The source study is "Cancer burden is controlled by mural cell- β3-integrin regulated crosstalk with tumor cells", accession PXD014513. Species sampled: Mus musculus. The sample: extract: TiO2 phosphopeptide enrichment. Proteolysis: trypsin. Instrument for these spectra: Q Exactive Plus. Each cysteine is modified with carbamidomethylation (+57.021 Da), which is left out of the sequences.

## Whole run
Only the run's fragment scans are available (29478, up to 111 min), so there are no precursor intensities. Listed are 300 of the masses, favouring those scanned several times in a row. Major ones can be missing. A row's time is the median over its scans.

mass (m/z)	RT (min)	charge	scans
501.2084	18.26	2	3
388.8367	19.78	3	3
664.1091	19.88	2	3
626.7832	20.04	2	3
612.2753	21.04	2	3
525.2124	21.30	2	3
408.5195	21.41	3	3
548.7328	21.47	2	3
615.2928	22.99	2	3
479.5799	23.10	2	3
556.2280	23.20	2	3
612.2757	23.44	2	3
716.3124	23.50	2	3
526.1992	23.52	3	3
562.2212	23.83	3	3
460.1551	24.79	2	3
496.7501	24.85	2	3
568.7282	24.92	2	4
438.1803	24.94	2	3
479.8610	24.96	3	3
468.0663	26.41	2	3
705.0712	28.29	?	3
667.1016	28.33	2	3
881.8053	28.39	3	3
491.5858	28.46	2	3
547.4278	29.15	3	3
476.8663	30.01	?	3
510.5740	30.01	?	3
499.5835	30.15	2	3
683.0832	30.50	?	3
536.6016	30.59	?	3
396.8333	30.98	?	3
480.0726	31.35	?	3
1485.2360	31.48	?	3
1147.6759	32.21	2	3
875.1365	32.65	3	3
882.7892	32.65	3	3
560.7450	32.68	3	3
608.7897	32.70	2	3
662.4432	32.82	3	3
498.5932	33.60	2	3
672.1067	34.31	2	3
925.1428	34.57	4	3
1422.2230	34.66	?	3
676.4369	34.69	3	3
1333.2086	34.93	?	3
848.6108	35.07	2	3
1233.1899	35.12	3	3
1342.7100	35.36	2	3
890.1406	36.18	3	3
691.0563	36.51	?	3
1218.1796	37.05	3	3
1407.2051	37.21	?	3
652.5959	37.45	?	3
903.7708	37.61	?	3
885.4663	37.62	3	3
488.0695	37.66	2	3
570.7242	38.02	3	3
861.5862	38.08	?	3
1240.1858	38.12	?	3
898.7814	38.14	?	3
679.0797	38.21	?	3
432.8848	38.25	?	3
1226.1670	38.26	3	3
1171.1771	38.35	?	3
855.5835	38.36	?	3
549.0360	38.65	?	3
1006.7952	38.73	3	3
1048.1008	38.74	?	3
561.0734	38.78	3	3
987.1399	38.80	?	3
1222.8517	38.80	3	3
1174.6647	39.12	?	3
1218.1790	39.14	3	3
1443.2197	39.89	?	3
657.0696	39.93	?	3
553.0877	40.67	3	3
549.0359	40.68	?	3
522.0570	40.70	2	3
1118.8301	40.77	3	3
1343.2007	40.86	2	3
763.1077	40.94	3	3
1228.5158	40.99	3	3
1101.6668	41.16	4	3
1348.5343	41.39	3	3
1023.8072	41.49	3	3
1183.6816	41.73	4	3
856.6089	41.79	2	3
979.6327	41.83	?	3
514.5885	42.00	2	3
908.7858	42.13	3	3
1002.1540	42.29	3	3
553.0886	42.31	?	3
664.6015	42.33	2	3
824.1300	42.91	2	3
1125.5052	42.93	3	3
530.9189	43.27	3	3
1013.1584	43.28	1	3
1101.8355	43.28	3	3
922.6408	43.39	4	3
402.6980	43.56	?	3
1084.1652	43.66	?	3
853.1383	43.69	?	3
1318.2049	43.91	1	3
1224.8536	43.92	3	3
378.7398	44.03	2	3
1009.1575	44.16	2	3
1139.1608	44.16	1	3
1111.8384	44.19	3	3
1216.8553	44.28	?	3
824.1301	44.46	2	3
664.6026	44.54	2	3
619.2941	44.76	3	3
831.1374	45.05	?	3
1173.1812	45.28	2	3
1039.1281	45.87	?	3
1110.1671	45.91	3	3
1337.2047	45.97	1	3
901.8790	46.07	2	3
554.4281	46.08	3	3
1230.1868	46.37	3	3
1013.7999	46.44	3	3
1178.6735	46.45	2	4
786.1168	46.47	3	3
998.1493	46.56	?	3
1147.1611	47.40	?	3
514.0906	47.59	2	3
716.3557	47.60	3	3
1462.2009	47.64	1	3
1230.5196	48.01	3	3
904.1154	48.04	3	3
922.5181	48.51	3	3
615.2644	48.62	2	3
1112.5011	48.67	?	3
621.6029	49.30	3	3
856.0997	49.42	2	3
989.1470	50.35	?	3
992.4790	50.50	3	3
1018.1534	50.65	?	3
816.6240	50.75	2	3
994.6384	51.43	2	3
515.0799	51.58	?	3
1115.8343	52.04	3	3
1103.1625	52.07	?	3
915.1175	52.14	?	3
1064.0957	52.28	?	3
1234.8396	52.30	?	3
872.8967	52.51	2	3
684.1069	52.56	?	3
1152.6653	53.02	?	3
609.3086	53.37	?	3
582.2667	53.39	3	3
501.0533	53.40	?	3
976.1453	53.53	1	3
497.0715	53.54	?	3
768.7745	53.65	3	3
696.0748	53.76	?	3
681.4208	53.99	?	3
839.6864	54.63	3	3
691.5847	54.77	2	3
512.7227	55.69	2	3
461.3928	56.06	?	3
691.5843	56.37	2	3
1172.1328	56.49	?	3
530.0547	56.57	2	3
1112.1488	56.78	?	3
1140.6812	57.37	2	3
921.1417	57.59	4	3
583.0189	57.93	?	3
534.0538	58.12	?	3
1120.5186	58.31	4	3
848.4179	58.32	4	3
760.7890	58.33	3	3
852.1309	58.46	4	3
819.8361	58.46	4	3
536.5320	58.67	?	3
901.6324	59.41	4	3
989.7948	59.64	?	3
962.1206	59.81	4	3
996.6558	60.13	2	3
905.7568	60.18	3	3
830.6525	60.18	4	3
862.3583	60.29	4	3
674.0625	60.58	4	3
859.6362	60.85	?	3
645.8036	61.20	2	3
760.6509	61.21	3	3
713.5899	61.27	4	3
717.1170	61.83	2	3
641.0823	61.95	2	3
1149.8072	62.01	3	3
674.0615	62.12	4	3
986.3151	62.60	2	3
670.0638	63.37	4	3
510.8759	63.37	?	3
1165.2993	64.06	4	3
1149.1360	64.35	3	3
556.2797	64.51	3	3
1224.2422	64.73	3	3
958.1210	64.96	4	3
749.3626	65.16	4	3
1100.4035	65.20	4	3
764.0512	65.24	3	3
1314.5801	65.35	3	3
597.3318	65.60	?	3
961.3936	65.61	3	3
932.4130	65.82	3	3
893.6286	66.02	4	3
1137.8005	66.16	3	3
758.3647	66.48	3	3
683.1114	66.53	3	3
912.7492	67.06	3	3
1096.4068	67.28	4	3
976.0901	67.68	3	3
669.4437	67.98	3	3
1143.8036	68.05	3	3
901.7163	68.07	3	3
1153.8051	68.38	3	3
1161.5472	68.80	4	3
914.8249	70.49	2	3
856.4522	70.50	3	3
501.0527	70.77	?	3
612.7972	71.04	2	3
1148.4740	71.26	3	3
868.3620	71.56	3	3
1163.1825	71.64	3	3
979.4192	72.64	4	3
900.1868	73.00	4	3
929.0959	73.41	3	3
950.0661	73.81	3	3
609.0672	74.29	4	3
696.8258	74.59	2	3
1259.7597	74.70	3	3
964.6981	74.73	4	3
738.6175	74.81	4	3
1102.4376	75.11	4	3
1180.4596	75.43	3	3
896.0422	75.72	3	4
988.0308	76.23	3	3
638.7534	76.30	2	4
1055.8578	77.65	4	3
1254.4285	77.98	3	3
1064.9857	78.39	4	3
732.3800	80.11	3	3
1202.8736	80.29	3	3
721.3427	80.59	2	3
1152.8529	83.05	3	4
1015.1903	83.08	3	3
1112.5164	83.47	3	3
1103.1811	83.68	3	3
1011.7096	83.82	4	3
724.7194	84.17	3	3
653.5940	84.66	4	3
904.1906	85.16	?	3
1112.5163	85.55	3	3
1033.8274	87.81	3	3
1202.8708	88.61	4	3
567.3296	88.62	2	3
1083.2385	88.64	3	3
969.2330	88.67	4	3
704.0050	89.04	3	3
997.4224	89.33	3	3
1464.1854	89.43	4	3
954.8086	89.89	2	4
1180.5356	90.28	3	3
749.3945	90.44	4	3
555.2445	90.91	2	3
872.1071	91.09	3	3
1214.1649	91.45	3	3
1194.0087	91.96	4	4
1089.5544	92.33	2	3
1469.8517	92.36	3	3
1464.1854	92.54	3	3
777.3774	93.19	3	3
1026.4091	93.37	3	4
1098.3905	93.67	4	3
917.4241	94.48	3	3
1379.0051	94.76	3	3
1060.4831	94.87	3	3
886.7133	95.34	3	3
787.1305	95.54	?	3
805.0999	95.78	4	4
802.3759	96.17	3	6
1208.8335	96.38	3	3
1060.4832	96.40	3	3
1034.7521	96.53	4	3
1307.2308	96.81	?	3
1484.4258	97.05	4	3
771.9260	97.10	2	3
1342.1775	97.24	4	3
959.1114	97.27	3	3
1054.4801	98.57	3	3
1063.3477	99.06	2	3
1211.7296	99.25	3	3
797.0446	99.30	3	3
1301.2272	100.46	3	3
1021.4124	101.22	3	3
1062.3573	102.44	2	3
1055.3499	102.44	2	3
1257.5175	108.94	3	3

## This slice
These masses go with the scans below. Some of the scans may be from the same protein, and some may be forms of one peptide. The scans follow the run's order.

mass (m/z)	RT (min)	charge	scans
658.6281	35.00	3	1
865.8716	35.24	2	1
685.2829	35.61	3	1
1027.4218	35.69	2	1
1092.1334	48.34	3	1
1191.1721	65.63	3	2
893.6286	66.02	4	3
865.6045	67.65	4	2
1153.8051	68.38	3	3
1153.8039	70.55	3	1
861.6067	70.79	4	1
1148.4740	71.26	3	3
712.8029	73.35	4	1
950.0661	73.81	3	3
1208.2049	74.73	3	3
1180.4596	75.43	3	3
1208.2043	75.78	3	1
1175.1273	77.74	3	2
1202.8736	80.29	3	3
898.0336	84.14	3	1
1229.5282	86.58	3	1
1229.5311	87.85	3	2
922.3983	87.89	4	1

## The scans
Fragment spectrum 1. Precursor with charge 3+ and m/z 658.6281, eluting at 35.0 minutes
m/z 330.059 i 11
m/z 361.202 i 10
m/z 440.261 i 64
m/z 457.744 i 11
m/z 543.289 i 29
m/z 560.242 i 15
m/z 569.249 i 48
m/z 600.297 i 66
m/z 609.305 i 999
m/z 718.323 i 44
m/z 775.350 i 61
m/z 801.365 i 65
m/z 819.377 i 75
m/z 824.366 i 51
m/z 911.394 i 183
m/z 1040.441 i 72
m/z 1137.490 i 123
Top candidate: SRLT[+79.9663]PTTPESSSTGTEDK [more likely than not, 65%]; else S[+79.9663]RLTPTTPESSSTGTEDK [less likely, 25%]; else other [less likely, 10%]
The peaks do not settle the modification site.
Protein: Sequestosome-1 (Sqstm1, Q64337)
Labelled peaks (first sequence): 440.261 b4-H3PO4 | 560.242 y11-H2O 2+ | 569.249 y11 2+ | 718.323 b6-H2O | 819.377 b7-H2O | 824.366 y8 | 911.394 y9 | 1040.441 y10 | 1137.490 y11

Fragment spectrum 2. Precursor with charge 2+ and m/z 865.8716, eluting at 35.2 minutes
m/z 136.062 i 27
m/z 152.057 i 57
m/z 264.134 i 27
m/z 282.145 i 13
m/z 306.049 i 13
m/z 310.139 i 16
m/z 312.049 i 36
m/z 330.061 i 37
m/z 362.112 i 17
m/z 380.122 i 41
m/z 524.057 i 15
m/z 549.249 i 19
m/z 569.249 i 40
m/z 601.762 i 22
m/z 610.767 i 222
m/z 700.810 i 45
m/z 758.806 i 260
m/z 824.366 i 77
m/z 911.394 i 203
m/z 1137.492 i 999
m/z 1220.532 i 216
Top candidate: LTPTT[+79.9663]PESSSTGTEDK [highly likely, 90%]
Protein: Sequestosome-1 (Sqstm1, Q64337)
Labelled peaks: 362.112 internal PTT[+79.9663]-H2O | 380.122 internal PTT[+79.9663] | 549.249 y5 | 569.249 y11 2+ | 610.767 y12-H3PO4 2+ | 758.806 y14 2+ | 824.366 y8 | 911.394 y9 | 1137.492 y11 | 1220.532 y12-H3PO4

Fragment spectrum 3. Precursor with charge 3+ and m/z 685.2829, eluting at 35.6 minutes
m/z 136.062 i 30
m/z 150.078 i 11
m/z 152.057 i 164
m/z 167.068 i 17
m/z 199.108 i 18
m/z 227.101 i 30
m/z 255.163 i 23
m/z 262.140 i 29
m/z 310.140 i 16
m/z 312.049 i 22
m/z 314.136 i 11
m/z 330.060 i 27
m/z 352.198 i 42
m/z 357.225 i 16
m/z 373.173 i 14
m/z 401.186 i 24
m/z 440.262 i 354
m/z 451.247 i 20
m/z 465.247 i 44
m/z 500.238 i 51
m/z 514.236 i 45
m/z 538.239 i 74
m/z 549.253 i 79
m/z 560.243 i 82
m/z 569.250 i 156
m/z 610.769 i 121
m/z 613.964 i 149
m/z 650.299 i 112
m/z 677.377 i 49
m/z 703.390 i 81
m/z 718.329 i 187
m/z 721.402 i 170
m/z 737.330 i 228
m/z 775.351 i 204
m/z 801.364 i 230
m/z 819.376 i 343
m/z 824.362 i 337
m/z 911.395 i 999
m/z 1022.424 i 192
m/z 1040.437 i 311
Top candidate: SRLT[+79.9663]PT[+79.9663]TPESSSTGTEDK [about even, 45%]; else SRLT[+79.9663]PTT[+79.9663]PESSSTGTEDK [about even, 45%]
The peaks do not settle the modification site.
Protein: Sequestosome-1 (Sqstm1, Q64337)
Labelled peaks (first sequence): 199.108 internal TP | 227.101 internal PE | 262.140 y2 | 314.136 internal PES | 357.225 b3 | 373.173 y3-H2O | 440.262 b4-H3PO4 | 538.239 b4 | 549.253 y5 | 560.243 y11-H2O 2+ | 569.250 y11 2+ | 610.769 y12-H2O 2+ | 650.299 y6 | 718.329 b6-H3PO4 | 737.330 y7 | 819.376 b7-H3PO4 | 824.362 y8 | 911.395 y9 | 1022.424 y10-H2O | 1040.437 y10

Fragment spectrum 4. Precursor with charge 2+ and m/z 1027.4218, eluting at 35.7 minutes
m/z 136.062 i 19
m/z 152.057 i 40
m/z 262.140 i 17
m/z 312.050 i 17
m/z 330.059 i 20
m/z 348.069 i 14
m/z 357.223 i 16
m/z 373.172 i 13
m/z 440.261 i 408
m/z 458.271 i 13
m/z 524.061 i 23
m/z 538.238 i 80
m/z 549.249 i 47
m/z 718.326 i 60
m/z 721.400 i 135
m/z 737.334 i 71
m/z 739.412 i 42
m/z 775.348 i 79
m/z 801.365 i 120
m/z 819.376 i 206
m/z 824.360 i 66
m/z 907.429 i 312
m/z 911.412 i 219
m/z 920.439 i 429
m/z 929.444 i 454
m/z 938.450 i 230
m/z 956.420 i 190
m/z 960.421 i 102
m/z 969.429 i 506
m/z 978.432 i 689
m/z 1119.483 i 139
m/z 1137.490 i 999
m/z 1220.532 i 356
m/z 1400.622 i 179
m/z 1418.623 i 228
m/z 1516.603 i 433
Top candidate: SRLT[+79.9663]PTT[+79.9663]PESSSTGTEDK [about even, 40%]; else SRLT[+79.9663]PT[+79.9663]TPESSSTGTEDK [less likely, 35%]; else S[+79.9663]RLTPTT[+79.9663]PESSSTGTEDK [less likely, 10%]; else SRLT[+79.9663]PTTPES[+79.9663]SSTGTEDK [less likely, 5%]
The peaks do not settle the modification site.
Protein: Sequestosome-1 (Sqstm1, Q64337)
Labelled peaks (first sequence): 262.140 y2 | 357.223 b3 | 373.172 y3-H2O | 440.261 b4-H3PO4 | 538.238 b4 | 549.249 y5 | 718.326 b6-H2O | 737.334 y7 | 819.376 b7-H3PO4 | 824.360 y8 | 978.432 p-H3PO4 2+ | 1119.483 y11-H2O | 1137.490 y11 | 1220.532 y12-H3PO4 | 1418.623 y14-H3PO4 | 1516.603 y14

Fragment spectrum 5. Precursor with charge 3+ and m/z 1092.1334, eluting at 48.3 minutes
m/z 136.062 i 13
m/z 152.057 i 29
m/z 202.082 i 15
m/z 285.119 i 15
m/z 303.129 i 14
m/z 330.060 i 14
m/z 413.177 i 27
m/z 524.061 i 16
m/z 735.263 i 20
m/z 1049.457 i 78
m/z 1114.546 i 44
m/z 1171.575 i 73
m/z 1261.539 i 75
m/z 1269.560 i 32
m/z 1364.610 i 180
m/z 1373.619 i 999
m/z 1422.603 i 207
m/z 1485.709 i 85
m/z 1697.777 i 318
Top candidate: SNTQPSSCSSEVSKPDGAGEGPAQS[+79.9663]LTEQMK [less likely, 35%]; else SNTQPSSCSSEVSKPDGAGEGPAQSLT[+79.9663]EQMK [less likely, 20%]; else other [about even, 45%]
The peaks do not settle the modification site.
Protein: Sequestosome-1 (Sqstm1, Q64337), if the peptide is right
Labelled peaks (first sequence): 202.082 b2 | 285.119 b3-H2O | 303.129 b3 | 413.177 b4-H2O | 1114.546 y10-H3PO4 | 1171.575 y11-H3PO4 | 1269.560 y11 | 1373.619 y27-H3PO4 2+ | 1422.603 y27 2+ | 1485.709 y15-H3PO4 | 1697.777 y17-H3PO4

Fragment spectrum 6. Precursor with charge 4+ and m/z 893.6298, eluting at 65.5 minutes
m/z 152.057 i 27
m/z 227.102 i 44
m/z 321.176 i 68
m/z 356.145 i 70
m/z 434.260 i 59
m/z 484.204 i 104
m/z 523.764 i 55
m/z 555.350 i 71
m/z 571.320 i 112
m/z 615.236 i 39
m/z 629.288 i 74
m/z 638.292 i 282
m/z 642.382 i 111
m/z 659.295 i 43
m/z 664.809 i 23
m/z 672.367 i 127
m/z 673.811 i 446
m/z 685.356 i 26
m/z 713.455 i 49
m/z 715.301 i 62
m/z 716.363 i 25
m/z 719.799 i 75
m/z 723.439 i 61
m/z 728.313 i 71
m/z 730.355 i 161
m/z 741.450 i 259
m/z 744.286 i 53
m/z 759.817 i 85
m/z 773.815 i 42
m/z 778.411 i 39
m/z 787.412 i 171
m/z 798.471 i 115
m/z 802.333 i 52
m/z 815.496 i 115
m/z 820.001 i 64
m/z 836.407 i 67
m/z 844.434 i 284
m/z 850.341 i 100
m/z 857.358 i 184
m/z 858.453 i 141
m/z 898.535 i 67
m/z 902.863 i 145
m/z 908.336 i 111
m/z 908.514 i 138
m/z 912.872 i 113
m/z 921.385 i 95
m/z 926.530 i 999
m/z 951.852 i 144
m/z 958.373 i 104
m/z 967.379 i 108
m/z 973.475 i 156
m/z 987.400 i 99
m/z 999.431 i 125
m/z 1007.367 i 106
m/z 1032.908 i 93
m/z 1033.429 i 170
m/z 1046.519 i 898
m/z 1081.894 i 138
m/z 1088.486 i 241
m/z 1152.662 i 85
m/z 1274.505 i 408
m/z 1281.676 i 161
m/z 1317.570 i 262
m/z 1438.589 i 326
Top candidate: KIALESVGQPEEQMESGNCS[+79.9663]GGDDDWTHLSSK [highly likely, 95%]
Protein: Sequestosome-1 (Sqstm1, Q64337)
Labelled peaks: 227.102 internal PE | 321.176 y3 | 356.145 internal PEE | 434.260 y4 | 484.204 internal QPEE | 555.350 b5 | 571.320 y5 | 642.382 b6 | 659.295 y12 2+ | 672.367 y6 | 713.455 a7 | 723.439 b7-H2O | 741.450 b7 | 744.286 internal PEEQME | 773.815 y14-H3PO4 2+ | 798.471 b8 | 858.453 y7 | 898.535 a9 | 902.863 y17-H3PO4 2+ | 908.336 y16 2+ | 908.514 b9-H2O | 926.530 b9 | 951.852 y17 2+ | 967.379 y18-H3PO4 2+ | 973.475 y8 | 1007.367 y18-H2O 2+ | 1032.908 y19-H3PO4 2+ | 1081.894 y19 2+ | 1274.505 y23-H3PO4 2+ | 1281.676 b12 | 1317.570 y12

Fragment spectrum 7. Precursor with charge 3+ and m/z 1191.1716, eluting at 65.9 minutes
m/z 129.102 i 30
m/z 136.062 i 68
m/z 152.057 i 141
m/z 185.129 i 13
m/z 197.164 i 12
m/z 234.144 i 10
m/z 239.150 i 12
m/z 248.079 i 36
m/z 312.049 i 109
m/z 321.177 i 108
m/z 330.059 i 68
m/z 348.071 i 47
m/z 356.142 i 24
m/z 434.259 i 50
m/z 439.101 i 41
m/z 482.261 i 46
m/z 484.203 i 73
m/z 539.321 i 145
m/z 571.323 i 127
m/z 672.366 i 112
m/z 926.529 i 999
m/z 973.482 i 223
Top candidate: KIALESVGQPEEQMESGNCS[+79.9663]GGDDDWTHLSSK [less likely, 30%]; else KIALESVGQPEEQMES[+79.9663]GNCSGGDDDWTHLSSK [less likely, 30%]; else other [about even, 40%]
The peaks do not settle the modification site.
Protein: Sequestosome-1 (Sqstm1, Q64337), if the peptide is right
Labelled peaks (first sequence): 129.102 y1-H2O | 185.129 internal IA | 234.144 y2 | 321.177 y3 | 356.142 internal PEE | 434.259 y4 | 484.203 internal QPEE | 571.323 y5 | 672.366 y6 | 926.529 b9 | 973.482 y8

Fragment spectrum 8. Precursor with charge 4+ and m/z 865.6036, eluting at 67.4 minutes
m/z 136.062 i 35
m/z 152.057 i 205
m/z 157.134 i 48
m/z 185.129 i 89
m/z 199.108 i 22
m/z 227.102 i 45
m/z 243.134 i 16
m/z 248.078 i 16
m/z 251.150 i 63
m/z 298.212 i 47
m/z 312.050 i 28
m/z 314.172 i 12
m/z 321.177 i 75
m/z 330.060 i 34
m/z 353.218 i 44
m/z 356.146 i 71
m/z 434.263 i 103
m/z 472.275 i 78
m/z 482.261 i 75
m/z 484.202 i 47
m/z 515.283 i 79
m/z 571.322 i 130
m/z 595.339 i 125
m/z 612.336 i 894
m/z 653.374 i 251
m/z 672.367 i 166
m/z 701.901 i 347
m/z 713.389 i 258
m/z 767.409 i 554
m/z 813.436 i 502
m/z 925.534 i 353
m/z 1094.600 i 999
Top candidate: IALES[+79.9663]VGQPEEQM[+15.9949]ESGNCSGGDDDWTHLSSK [less likely, 25%]; else IALESVGQPEEQM[+15.9949]ESGNCS[+79.9663]GGDDDWTHLSSK [less likely, 15%]; else IALESVGQPEEQM[+15.9949]ES[+79.9663]GNCSGGDDDWTHLSSK [less likely, 15%]; else other [about even, 45%]
The peaks do not settle the modification site.
Protein: Sequestosome-1 (Sqstm1, Q64337), if the peptide is right
Labelled peaks (first sequence): 157.134 a2 | 185.129 b2 | 298.212 b3 | 321.177 y3 | 434.263 y4 | 571.322 y5 | 672.367 y6

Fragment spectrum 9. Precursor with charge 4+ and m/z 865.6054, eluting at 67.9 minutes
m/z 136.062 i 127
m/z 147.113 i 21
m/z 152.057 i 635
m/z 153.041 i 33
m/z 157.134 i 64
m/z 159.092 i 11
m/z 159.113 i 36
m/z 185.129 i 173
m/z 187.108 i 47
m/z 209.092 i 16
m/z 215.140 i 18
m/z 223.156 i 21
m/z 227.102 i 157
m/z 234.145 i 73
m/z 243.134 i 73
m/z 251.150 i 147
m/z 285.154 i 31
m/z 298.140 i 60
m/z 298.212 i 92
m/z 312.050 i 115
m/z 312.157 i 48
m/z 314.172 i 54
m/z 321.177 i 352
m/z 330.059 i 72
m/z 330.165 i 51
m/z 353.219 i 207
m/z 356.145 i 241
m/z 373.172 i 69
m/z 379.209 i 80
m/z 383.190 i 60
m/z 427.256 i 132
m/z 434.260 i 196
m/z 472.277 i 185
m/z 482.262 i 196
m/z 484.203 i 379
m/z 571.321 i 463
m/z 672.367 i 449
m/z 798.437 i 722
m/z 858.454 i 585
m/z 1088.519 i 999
Top candidate: IALESVGQPEEQM[+15.9949]ESGNCS[+79.9663]GGDDDWTHLSSK [about even, 45%]; else IALESVGQPEEQM[+15.9949]ES[+79.9663]GNCSGGDDDWTHLSSK [about even, 40%]
The peaks do not settle the modification site.
Protein: Sequestosome-1 (Sqstm1, Q64337)
Labelled peaks (first sequence): 147.113 y1 | 157.134 a2 | 159.092 imm W | 159.113 internal SV-CO | 185.129 b2 | 187.108 internal SV | 209.092 internal PE-H2O | 215.140 internal LE-CO | 223.156 internal HL-CO | 227.102 internal PE | 234.145 y2 | 243.134 internal LE | 251.150 internal HL | 285.154 internal VGQ | 298.212 b3 | 312.157 internal LES-H2O | 314.172 internal ALE | 321.177 y3 | 330.165 internal LES | 356.145 internal PEE | 373.172 internal ESVG | 427.256 b4 | 434.260 y4 | 484.203 internal QPEE | 571.321 y5 | 672.367 y6 | 798.437 b8 | 858.454 y7

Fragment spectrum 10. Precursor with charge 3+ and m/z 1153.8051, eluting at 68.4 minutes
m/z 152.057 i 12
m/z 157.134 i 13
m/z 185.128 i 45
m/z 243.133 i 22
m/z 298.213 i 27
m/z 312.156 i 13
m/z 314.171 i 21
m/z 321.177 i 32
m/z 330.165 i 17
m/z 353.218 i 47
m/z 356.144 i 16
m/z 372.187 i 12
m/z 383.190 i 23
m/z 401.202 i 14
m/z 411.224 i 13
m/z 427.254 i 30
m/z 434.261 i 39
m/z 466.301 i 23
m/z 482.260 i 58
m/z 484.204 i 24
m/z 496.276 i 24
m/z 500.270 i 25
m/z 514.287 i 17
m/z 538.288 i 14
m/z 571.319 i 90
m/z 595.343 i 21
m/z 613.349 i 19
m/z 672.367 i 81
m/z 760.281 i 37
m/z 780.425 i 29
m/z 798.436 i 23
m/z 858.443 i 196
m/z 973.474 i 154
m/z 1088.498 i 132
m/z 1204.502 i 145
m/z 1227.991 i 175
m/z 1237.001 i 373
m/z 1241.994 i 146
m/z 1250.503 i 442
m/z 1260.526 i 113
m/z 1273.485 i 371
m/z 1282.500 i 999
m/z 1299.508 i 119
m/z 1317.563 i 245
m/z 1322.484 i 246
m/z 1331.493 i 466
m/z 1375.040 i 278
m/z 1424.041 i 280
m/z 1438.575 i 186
Top candidate: IALESVGQPEEQM[+15.9949]ES[+79.9663]GNCSGGDDDWTHLSSK [about even, 50%]; else IALESVGQPEEQM[+15.9949]ESGNCS[+79.9663]GGDDDWTHLSSK [about even, 50%]
The peaks do not settle the modification site.
Protein: Sequestosome-1 (Sqstm1, Q64337)
Labelled peaks (first sequence): 157.134 a2 | 185.128 b2 | 243.133 internal LE | 298.213 b3 | 312.156 internal LES-H2O | 314.171 internal ALE | 321.177 y3 | 330.165 internal LES | 356.144 internal PEE | 372.187 internal SVGQ | 401.202 internal ALES | 427.254 b4 | 434.261 y4 | 484.204 internal QPEE | 496.276 b5-H2O | 514.287 b5 | 571.319 y5 | 595.343 b6-H2O | 613.349 b6 | 672.367 y6 | 760.281 internal PEEQM[+15.9949]E | 780.425 b8-H2O | 798.436 b8 | 858.443 y7 | 973.474 y8 | 1088.498 y9 | 1282.500 y23-H3PO4 2+ | 1317.563 y12 | 1322.484 y23-H2O 2+ | 1331.493 y23 2+ | 1375.040 y25-H3PO4 2+ | 1424.041 y25 2+

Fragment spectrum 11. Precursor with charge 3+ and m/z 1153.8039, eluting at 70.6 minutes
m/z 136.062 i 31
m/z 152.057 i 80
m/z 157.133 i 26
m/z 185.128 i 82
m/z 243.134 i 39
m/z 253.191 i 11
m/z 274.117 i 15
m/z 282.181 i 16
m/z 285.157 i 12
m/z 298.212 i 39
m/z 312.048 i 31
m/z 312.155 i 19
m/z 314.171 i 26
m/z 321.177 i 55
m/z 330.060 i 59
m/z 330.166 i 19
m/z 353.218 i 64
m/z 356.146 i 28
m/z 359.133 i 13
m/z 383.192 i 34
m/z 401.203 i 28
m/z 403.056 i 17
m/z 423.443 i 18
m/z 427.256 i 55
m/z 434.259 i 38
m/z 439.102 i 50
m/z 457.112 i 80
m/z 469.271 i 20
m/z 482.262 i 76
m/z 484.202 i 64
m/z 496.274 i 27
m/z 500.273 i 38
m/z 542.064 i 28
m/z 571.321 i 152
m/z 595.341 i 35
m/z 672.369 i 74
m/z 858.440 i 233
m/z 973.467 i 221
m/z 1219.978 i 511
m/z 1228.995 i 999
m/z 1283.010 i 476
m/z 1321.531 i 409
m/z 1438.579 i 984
Top candidate: IALESVGQPEEQM[+15.9949]ESGNCS[+79.9663]GGDDDWTHLSSK [about even, 40%]; else IALESVGQPEEQM[+15.9949]ES[+79.9663]GNCSGGDDDWTHLSSK [less likely, 35%]; else IALES[+79.9663]VGQPEEQM[+15.9949]ESGNCSGGDDDWTHLSSK [less likely, 15%]
The peaks do not settle the modification site.
Protein: Sequestosome-1 (Sqstm1, Q64337)
Labelled peaks (first sequence): 157.133 a2 | 185.128 b2 | 298.212 b3 | 321.177 y3 | 427.256 b4 | 434.259 y4 | 496.274 b5-H2O | 571.321 y5 | 595.341 b6-H2O | 672.369 y6 | 858.440 y7 | 973.467 y8

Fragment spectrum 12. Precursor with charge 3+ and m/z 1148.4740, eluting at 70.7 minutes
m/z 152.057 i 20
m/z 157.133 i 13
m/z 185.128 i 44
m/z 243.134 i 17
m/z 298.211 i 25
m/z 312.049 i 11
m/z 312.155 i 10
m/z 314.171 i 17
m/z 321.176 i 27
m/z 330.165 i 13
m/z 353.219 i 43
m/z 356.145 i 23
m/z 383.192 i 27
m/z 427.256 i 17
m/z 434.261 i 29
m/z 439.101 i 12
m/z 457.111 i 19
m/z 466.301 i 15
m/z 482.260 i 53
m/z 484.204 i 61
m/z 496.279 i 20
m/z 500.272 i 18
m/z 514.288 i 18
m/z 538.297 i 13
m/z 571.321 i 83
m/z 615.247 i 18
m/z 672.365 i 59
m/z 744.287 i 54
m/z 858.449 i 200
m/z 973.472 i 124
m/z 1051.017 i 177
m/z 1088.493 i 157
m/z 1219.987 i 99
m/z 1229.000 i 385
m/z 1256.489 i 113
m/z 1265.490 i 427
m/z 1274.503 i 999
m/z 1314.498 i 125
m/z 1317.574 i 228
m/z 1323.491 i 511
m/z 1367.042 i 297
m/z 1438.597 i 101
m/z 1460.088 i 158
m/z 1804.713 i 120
Compared with scan 6, this peptide measures about 128.09 Da lighter. Recurring here: scan 6's y3, y4, y5, y6, y7, y8 and y12. Shifted by that mass: scan 6's b5 to 427.256 (b4 here), b6 to 514.288 (b5 here).
Top candidate: IALESVGQPEEQMESGNCS[+79.9663]GGDDDWTHLSSK [about even, 55%]; else IALESVGQPEEQMES[+79.9663]GNCSGGDDDWTHLSSK [about even, 45%]
The peaks do not settle the modification site.
Protein: Sequestosome-1 (Sqstm1, Q64337)
Labelled peaks (first sequence): 157.133 a2 | 185.128 b2 | 243.134 internal LE | 298.211 b3 | 312.155 internal LES-H2O | 314.171 internal ALE | 321.176 y3 | 330.165 internal LES | 356.145 internal PEE | 427.256 b4 | 434.261 y4 | 484.204 internal QPEE | 496.279 b5-H2O | 514.288 b5 | 571.321 y5 | 615.247 internal PEEQM | 672.365 y6 | 744.287 internal PEEQME | 858.449 y7 | 973.472 y8 | 1088.493 y9 | 1274.503 y23-H3PO4 2+ | 1314.498 y23-H2O 2+ | 1317.574 y12 | 1323.491 y23 2+ | 1367.042 y25-H3PO4 2+ | 1460.088 y27-H3PO4 2+ | 1804.713 y17-H3PO4

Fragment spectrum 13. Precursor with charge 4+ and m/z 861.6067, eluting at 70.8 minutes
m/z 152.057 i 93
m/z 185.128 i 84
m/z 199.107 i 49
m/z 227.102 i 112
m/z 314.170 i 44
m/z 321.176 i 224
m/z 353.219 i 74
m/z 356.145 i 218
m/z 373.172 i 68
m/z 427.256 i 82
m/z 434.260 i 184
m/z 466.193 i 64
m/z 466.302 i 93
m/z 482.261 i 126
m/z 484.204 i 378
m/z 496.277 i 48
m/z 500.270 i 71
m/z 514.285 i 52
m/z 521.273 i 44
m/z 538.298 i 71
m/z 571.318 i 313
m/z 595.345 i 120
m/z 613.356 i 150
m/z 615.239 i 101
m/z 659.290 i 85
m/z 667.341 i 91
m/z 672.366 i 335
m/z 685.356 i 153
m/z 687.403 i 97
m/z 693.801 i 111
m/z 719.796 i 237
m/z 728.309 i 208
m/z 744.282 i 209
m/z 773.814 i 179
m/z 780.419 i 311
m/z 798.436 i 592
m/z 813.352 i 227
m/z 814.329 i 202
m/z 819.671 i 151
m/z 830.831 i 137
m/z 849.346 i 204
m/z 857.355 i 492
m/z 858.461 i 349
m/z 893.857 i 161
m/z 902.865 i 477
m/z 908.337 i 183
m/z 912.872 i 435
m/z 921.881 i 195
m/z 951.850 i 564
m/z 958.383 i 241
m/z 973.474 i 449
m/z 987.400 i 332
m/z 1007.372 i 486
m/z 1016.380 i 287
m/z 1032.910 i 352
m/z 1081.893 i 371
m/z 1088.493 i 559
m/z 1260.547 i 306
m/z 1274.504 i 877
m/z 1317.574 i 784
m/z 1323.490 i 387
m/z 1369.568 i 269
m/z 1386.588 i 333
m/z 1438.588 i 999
Relative to scan 6, the neutral mass is about 128.09 Da lighter. Recurring here: that scan's y5, y6, y8, y12, y12 2+, y16 2+, y17 2+ and y19 2+. Shifted by that mass: scan 6's b5 to 427.256 (b4 here), b6 to 514.285 (b5 here), b7 to 613.356 (b6 here), b9 to 798.436 (b8 here).
Top candidate: IALESVGQPEEQMESGNCS[+79.9663]GGDDDWTHLSSK [almost certain, 99%]
Protein: Sequestosome-1 (Sqstm1, Q64337)
Labelled peaks: 185.128 b2 | 199.107 internal PE-CO | 227.102 internal PE | 314.170 internal ALE | 321.176 y3 | 356.145 internal PEE | 373.172 internal ESVG | 427.256 b4 | 434.260 y4 | 484.204 internal QPEE | 496.277 b5-H2O | 514.285 b5 | 571.318 y5 | 595.345 b6-H2O | 613.356 b6 | 659.290 y12 2+ | 672.366 y6 | 693.801 y13-H3PO4 2+ | 744.282 internal PEEQME | 773.814 y14-H3PO4 2+ | 780.419 b8-H2O | 798.436 b8 | 830.831 y15-H3PO4 2+ | 857.355 p-NH3 4+ | 902.865 y17-H3PO4 2+ | 908.337 y16 2+ | 951.850 y17 2+ | 973.474 y8 | 1007.372 y18-H2O 2+ | 1016.380 y18 2+ | 1032.910 y19-H3PO4 2+ | 1081.893 y19 2+ | 1088.493 y9 | 1260.547 y11 | 1274.504 y23-H3PO4 2+ | 1317.574 y12 | 1323.490 y23 2+ | 1386.588 y13-H3PO4

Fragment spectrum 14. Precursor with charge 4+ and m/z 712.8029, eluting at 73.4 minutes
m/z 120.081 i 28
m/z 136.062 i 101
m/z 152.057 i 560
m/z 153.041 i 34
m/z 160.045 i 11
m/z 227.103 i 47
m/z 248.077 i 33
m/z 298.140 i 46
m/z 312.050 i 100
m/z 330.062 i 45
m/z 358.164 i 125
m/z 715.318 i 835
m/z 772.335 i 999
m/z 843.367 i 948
Top candidate: RFSFCFS[+79.9663]PEPEAEAQAAAGPGPCER [about even, 45%]; else RFS[+79.9663]FCFSPEPEAEAQAAAGPGPCER [less likely, 15%]; else other [about even, 40%]
The peaks do not settle the modification site.
Protein: Sequestosome-1 (Sqstm1, Q64337), if the peptide is right
Labelled peaks (first sequence): 120.081 imm F | 227.103 internal PE | 298.140 internal PEA | 358.164 y6 2+ | 715.318 y6 | 772.335 y7 | 843.367 y8

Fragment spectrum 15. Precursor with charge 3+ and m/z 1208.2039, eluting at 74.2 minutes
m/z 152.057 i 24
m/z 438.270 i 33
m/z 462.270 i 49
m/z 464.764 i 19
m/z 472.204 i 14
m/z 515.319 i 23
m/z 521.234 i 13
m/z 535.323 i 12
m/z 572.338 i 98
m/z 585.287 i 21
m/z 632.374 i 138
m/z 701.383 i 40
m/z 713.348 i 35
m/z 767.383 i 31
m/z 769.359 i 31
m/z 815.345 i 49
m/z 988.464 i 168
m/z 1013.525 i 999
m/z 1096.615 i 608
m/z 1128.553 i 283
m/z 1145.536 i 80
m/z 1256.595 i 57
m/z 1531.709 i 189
Top candidate: EVDPSTGELQSLQM[+15.9949]PESEGPS[+79.9663]SLDPSQEGPTGLK [less likely, 20%]; else EVDPSTGELQSLQM[+15.9949]PESEGPSS[+79.9663]LDPSQEGPTGLK [less likely, 20%]; else EVDPSTGELQSLQM[+15.9949]PES[+79.9663]EGPSSLDPSQEGPTGLK [less likely, 15%]; else other [about even, 45%]
The peaks do not settle the modification site.
Protein: Sequestosome-1 (Sqstm1, Q64337), if the peptide is right
Labelled peaks (first sequence): 472.204 internal PSTGE | 515.319 y5 | 572.338 y6 | 585.287 internal PSTGEL | 701.383 y7 | 815.345 b8 | 1013.525 y10 | 1128.553 y11 | 1256.595 b12 | 1531.709 b14

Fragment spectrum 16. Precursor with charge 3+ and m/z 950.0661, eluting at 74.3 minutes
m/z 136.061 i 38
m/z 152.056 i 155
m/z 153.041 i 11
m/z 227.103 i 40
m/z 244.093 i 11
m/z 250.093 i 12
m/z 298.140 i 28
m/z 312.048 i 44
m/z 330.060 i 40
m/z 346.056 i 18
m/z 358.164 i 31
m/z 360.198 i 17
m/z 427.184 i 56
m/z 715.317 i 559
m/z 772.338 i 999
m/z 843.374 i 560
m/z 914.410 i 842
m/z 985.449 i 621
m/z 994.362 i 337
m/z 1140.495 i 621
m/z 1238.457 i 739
Top candidate: RFS[+79.9663]FCFSPEPEAEAQAAAGPGPCER [about even, 50%]; else RFSFCFS[+79.9663]PEPEAEAQAAAGPGPCER [about even, 40%]
The peaks do not settle the modification site.
Protein: Sequestosome-1 (Sqstm1, Q64337)
Labelled peaks (first sequence): 227.103 internal PE | 298.140 internal PEA | 358.164 y6 2+ | 427.184 internal EPEA | 715.317 y6 | 772.338 y7 | 843.374 y8 | 914.410 y9 | 985.449 y10 | 994.362 b7-H2O | 1140.495 b9-H3PO4 | 1238.457 b9

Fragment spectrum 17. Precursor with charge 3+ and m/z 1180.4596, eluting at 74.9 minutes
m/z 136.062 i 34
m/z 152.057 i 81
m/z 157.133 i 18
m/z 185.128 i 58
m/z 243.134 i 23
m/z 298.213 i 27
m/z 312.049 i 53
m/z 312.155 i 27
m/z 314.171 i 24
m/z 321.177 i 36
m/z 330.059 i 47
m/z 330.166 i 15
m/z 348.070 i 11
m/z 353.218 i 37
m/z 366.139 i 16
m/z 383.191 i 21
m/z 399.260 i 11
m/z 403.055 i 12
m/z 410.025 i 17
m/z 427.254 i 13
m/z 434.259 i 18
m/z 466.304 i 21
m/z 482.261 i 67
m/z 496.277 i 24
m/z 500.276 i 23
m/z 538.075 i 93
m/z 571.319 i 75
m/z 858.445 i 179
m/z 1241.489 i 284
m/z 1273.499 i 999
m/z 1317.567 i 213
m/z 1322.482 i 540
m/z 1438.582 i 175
Compared with scan 13, this peptide measures about 95.96 Da heavier. Recurring here: scan 13's b2, b4, y3, y4, y5 and y12.
Top candidate: IALESVGQPEEQM[+15.9949]ES[+79.9663]GNCS[+79.9663]GGDDDWTHLSSK [more likely than not, 80%]; else IALES[+79.9663]VGQPEEQM[+15.9949]ES[+79.9663]GNCSGGDDDWTHLSSK [less likely, 5%]; else other [less likely, 15%]
The peaks do not settle the modification site.
Protein: Sequestosome-1 (Sqstm1, Q64337)
Labelled peaks (first sequence): 157.133 a2 | 185.128 b2 | 298.213 b3 | 312.155 internal LES-H2O | 314.171 internal ALE | 321.177 y3 | 330.166 internal LES | 399.260 a4 | 427.254 b4 | 434.259 y4 | 496.277 b5-H2O | 571.319 y5 | 858.445 y7 | 1317.567 y12 | 1322.482 y23-H3PO4 2+

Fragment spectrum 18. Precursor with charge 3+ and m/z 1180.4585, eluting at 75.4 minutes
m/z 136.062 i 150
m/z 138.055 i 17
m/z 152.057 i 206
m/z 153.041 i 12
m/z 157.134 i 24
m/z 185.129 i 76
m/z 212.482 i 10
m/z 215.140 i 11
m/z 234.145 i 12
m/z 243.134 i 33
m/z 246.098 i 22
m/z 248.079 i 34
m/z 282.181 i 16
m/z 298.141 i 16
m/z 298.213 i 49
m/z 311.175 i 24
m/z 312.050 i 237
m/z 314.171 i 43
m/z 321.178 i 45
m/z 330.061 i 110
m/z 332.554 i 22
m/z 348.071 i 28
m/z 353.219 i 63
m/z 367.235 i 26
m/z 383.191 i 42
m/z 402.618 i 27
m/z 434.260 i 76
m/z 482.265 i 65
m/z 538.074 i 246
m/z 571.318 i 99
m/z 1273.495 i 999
Top candidate: IALES[+79.9663]VGQPEEQM[+15.9949]ESGNCS[+79.9663]GGDDDWTHLSSK [less likely, 20%]; else IALES[+79.9663]VGQPEEQM[+15.9949]ES[+79.9663]GNCSGGDDDWTHLSSK [less likely, 15%]; else IALESVGQPEEQM[+15.9949]ES[+79.9663]GNCS[+79.9663]GGDDDWTHLSSK [less likely, 10%]; else IALES[+79.9663]VGQPEEQM[+15.9949]ESGNCSGGDDDWT[+79.9663]HLSSK [less likely, 5%]; else other [about even, 50%]
The peaks do not settle the modification site.
Protein: Sequestosome-1 (Sqstm1, Q64337), if the peptide is right
Labelled peaks (first sequence): 157.134 a2 | 185.129 b2 | 234.145 y2 | 298.213 b3 | 321.178 y3 | 434.260 y4 | 571.318 y5

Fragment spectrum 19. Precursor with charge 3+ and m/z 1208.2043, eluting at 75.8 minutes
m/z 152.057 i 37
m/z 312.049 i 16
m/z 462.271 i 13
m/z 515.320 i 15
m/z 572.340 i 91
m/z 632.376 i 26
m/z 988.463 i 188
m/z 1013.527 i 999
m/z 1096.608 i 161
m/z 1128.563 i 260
Top candidate: EVDPSTGELQSLQM[+15.9949]PESEGPS[+79.9663]SLDPSQEGPTGLK [less likely, 10%]; else EVDPSTGELQSLQM[+15.9949]PES[+79.9663]EGPSSLDPSQEGPTGLK [less likely, 10%]; else EVDPSTGELQSLQM[+15.9949]PESEGPSS[+79.9663]LDPSQEGPTGLK [less likely, 10%]; else EVDPS[+79.9663]TGELQSLQM[+15.9949]PESEGPSSLDPSQEGPTGLK [less likely, 10%]; else other [about even, 60%]
The peaks do not settle the modification site.
Protein: Sequestosome-1 (Sqstm1, Q64337), if the peptide is right
Labelled peaks (first sequence): 515.320 y5 | 572.340 y6 | 1013.527 y10 | 1128.563 y11

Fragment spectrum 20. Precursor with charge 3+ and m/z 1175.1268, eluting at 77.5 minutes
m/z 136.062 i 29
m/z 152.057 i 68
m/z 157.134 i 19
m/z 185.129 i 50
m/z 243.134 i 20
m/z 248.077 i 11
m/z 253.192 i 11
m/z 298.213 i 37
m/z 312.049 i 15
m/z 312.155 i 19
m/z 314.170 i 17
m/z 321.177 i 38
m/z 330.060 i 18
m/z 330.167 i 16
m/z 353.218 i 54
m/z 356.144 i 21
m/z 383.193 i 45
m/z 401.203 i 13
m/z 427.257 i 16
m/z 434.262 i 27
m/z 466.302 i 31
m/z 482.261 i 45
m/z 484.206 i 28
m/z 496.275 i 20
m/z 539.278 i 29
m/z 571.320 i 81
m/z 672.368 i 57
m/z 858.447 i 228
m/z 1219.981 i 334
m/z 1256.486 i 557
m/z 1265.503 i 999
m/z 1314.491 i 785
Compared with scan 13, this peptide measures about 79.96 Da heavier. Shared peaks include that scan's b2, b4, y3, y4, y5 and y6.
Top candidate: IALESVGQPEEQMES[+79.9663]GNCS[+79.9663]GGDDDWTHLSSK [more likely than not, 80%]; else IALES[+79.9663]VGQPEEQMESGNCS[+79.9663]GGDDDWTHLSSK [less likely, 5%]; else other [less likely, 15%]
The peaks do not settle the modification site.
Protein: Sequestosome-1 (Sqstm1, Q64337)
Labelled peaks (first sequence): 157.134 a2 | 185.129 b2 | 298.213 b3 | 312.155 internal LES-H2O | 314.170 internal ALE | 321.177 y3 | 330.167 internal LES | 356.144 internal PEE | 401.203 internal ALES | 427.257 b4 | 434.262 y4 | 484.206 internal QPEE | 496.275 b5-H2O | 571.320 y5 | 672.368 y6 | 858.447 y7 | 1314.491 y23-H3PO4 2+

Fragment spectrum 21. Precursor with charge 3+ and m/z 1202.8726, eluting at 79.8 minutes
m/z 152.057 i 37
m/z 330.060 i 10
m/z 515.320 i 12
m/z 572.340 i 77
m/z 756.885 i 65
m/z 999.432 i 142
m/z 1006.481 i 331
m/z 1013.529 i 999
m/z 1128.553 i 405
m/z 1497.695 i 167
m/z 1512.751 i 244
Top candidate: EVDPS[+79.9663]TGELQSLQMPESEGPSSLDPSQEGPTGLK [less likely, 25%]; else EVDPSTGELQS[+79.9663]LQMPESEGPSSLDPSQEGPTGLK [less likely, 25%]; else EVDPST[+79.9663]GELQSLQMPESEGPSSLDPSQEGPTGLK [less likely, 10%]; else other [about even, 40%]
The peaks do not settle the modification site.
Protein: Sequestosome-1 (Sqstm1, Q64337), if the peptide is right
Labelled peaks (first sequence): 515.320 y5 | 572.340 y6 | 756.885 y15 2+ | 1006.481 y20 2+ | 1013.529 y10 | 1128.553 y11 | 1497.695 b14-H3PO4 | 1512.751 y15

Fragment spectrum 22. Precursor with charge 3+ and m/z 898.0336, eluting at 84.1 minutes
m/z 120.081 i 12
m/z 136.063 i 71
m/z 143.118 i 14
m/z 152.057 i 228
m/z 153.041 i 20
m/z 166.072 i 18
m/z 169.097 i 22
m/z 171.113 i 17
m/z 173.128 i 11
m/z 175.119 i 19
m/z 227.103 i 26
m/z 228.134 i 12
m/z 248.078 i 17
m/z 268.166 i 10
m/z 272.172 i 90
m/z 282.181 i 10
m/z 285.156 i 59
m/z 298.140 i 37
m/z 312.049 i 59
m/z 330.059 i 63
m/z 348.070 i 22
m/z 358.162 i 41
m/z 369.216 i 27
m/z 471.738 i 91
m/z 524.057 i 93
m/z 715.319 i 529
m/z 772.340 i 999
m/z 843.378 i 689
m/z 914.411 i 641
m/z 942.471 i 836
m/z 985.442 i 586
Top candidate: FSFCFS[+79.9663]PEPEAEAQAAAGPGPCER [more likely than not, 65%]; else FS[+79.9663]FCFSPEPEAEAQAAAGPGPCER [less likely, 25%]
The peaks do not settle the modification site.
Protein: Sequestosome-1 (Sqstm1, Q64337)
Labelled peaks (first sequence): 120.081 imm F | 175.119 y1 | 227.103 internal PE | 298.140 internal PEA | 358.162 y6 2+ | 715.319 y6 | 772.340 y7 | 843.378 y8 | 914.411 y9 | 985.442 y10

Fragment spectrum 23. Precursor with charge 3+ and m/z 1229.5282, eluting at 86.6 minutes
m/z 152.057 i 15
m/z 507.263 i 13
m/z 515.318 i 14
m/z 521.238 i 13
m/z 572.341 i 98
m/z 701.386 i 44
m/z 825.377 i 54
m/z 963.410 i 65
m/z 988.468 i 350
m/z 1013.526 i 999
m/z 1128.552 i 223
Top candidate: EVDPS[+79.9663]TGELQSLQMPESEGPSS[+79.9663]LDPSQEGPTGLK [less likely, 10%]; else EVDPSTGELQS[+79.9663]LQMPESEGPSS[+79.9663]LDPSQEGPTGLK [less likely, 5%]; else EVDPS[+79.9663]TGELQSLQMPESEGPS[+79.9663]SLDPSQEGPTGLK [less likely, 5%]; else EVDPSTGELQS[+79.9663]LQMPESEGPS[+79.9663]SLDPSQEGPTGLK [less likely, 5%]; else other [more likely than not, 75%]
The peaks do not settle the modification site.
Protein: Sequestosome-1 (Sqstm1, Q64337), if the peptide is right
Labelled peaks (first sequence): 507.263 y10 2+ | 515.318 y5 | 572.341 y6 | 701.386 y7 | 825.377 y16 2+ | 1013.526 y10 | 1128.552 y11

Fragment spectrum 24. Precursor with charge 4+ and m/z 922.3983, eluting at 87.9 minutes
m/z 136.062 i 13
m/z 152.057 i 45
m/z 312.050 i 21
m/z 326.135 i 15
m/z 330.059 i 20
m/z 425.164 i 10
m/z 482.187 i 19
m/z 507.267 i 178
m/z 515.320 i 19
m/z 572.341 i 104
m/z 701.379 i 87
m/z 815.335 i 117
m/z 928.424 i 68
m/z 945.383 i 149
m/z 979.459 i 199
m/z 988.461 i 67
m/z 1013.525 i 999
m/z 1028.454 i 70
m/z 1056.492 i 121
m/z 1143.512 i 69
Top candidate: EVDPSTGELQSLQMPES[+79.9663]EGPSS[+79.9663]LDPSQEGPTGLK [less likely, 20%]; else EVDPSTGELQSLQMPESEGPS[+79.9663]S[+79.9663]LDPSQEGPTGLK [less likely, 15%]; else EVDPSTGELQSLQMPES[+79.9663]EGPS[+79.9663]SLDPSQEGPTGLK [less likely, 15%]; else other [about even, 50%]
The peaks do not settle the modification site.
Protein: Sequestosome-1 (Sqstm1, Q64337), if the peptide is right
Labelled peaks (first sequence): 326.135 b3-H2O | 507.267 y10 2+ | 515.320 y5 | 572.341 y6 | 701.379 y7 | 815.335 b8 | 928.424 b9 | 1013.525 y10 | 1056.492 b10 | 1143.512 b11

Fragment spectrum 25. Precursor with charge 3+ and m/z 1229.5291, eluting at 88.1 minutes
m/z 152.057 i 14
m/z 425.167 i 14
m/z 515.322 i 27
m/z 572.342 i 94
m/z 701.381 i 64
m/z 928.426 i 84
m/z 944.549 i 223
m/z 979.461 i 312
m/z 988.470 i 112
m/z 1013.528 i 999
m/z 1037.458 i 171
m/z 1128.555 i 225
Top candidate: EVDPSTGELQSLQMPES[+79.9663]EGPS[+79.9663]SLDPSQEGPTGLK [less likely, 20%]; else EVDPSTGELQSLQMPES[+79.9663]EGPSS[+79.9663]LDPSQEGPTGLK [less likely, 20%]; else EVDPSTGELQSLQMPESEGPS[+79.9663]S[+79.9663]LDPSQEGPTGLK [less likely, 15%]; else other [about even, 45%]
The peaks do not settle the modification site.
Protein: Sequestosome-1 (Sqstm1, Q64337), if the peptide is right
Labelled peaks (first sequence): 515.322 y5 | 572.342 y6 | 701.381 y7 | 928.426 b9 | 1013.528 y10 | 1037.458 y20-H3PO4 2+ | 1128.555 y11

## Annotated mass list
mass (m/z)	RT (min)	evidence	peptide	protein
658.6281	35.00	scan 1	SRLT[+79.9663]PTTPESSSTGTEDK (site uncertain)	Sqstm1
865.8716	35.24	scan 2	LTPTT[+79.9663]PESSSTGTEDK	Sqstm1
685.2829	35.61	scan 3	SRLT[+79.9663]PT[+79.9663]TPESSSTGTEDK (site uncertain)	Sqstm1
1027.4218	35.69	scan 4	SRLT[+79.9663]PTT[+79.9663]PESSSTGTEDK (site uncertain)	Sqstm1
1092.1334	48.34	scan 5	SNTQPSSCSSEVSKPDGAGEGPAQS[+79.9663]LTEQMK (only a guess)	Sqstm1, if the peptide is right
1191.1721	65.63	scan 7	KIALESVGQPEEQMESGNCS[+79.9663]GGDDDWTHLSSK (only a guess)	Sqstm1, if the peptide is right
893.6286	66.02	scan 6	KIALESVGQPEEQMESGNCS[+79.9663]GGDDDWTHLSSK	Sqstm1
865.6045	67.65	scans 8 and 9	IALESVGQPEEQM[+15.9949]ESGNCS[+79.9663]GGDDDWTHLSSK (site uncertain)	Sqstm1
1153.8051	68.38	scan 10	IALESVGQPEEQM[+15.9949]ES[+79.9663]GNCSGGDDDWTHLSSK (site uncertain)	Sqstm1
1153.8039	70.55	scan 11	IALESVGQPEEQM[+15.9949]ESGNCS[+79.9663]GGDDDWTHLSSK (site uncertain)	Sqstm1
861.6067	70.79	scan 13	IALESVGQPEEQMESGNCS[+79.9663]GGDDDWTHLSSK	Sqstm1
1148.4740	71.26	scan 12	IALESVGQPEEQMESGNCS[+79.9663]GGDDDWTHLSSK (site uncertain)	Sqstm1
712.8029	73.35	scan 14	RFSFCFS[+79.9663]PEPEAEAQAAAGPGPCER (only a guess)	Sqstm1, if the peptide is right
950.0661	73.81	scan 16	RFS[+79.9663]FCFSPEPEAEAQAAAGPGPCER (site uncertain)	Sqstm1
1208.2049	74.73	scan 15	EVDPSTGELQSLQM[+15.9949]PESEGPS[+79.9663]SLDPSQEGPTGLK (only a guess)	Sqstm1, if the peptide is right
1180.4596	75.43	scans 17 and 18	IALESVGQPEEQM[+15.9949]ES[+79.9663]GNCS[+79.9663]GGDDDWTHLSSK (site uncertain)	Sqstm1
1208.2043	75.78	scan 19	EVDPSTGELQSLQM[+15.9949]PESEGPS[+79.9663]SLDPSQEGPTGLK (only a guess)	Sqstm1, if the peptide is right
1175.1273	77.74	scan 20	IALESVGQPEEQMES[+79.9663]GNCS[+79.9663]GGDDDWTHLSSK (site uncertain)	Sqstm1
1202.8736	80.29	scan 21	EVDPS[+79.9663]TGELQSLQMPESEGPSSLDPSQEGPTGLK (only a guess)	Sqstm1, if the peptide is right
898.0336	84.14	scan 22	FSFCFS[+79.9663]PEPEAEAQAAAGPGPCER (site uncertain)	Sqstm1
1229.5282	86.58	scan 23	EVDPS[+79.9663]TGELQSLQMPESEGPSS[+79.9663]LDPSQEGPTGLK (only a guess)	Sqstm1, if the peptide is right
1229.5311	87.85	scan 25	EVDPSTGELQSLQMPES[+79.9663]EGPS[+79.9663]SLDPSQEGPTGLK (only a guess)	Sqstm1, if the peptide is right
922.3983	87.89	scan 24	EVDPSTGELQSLQMPES[+79.9663]EGPSS[+79.9663]LDPSQEGPTGLK (only a guess)	Sqstm1, if the peptide is right

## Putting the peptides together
- Scans 1, 2, 3, 4, 6, 9, 10, 11, 12, 13, 16, 17, 20 and 22: 6 peptides of Sequestosome-1 (Sqstm1, Q64337). These scans cover residues 22-46, 266-283 and 315-346 of its 442 residues. Scans 5, 7, 8, 14, 15, 18, 19, 21, 23, 24 and 25 may belong here too.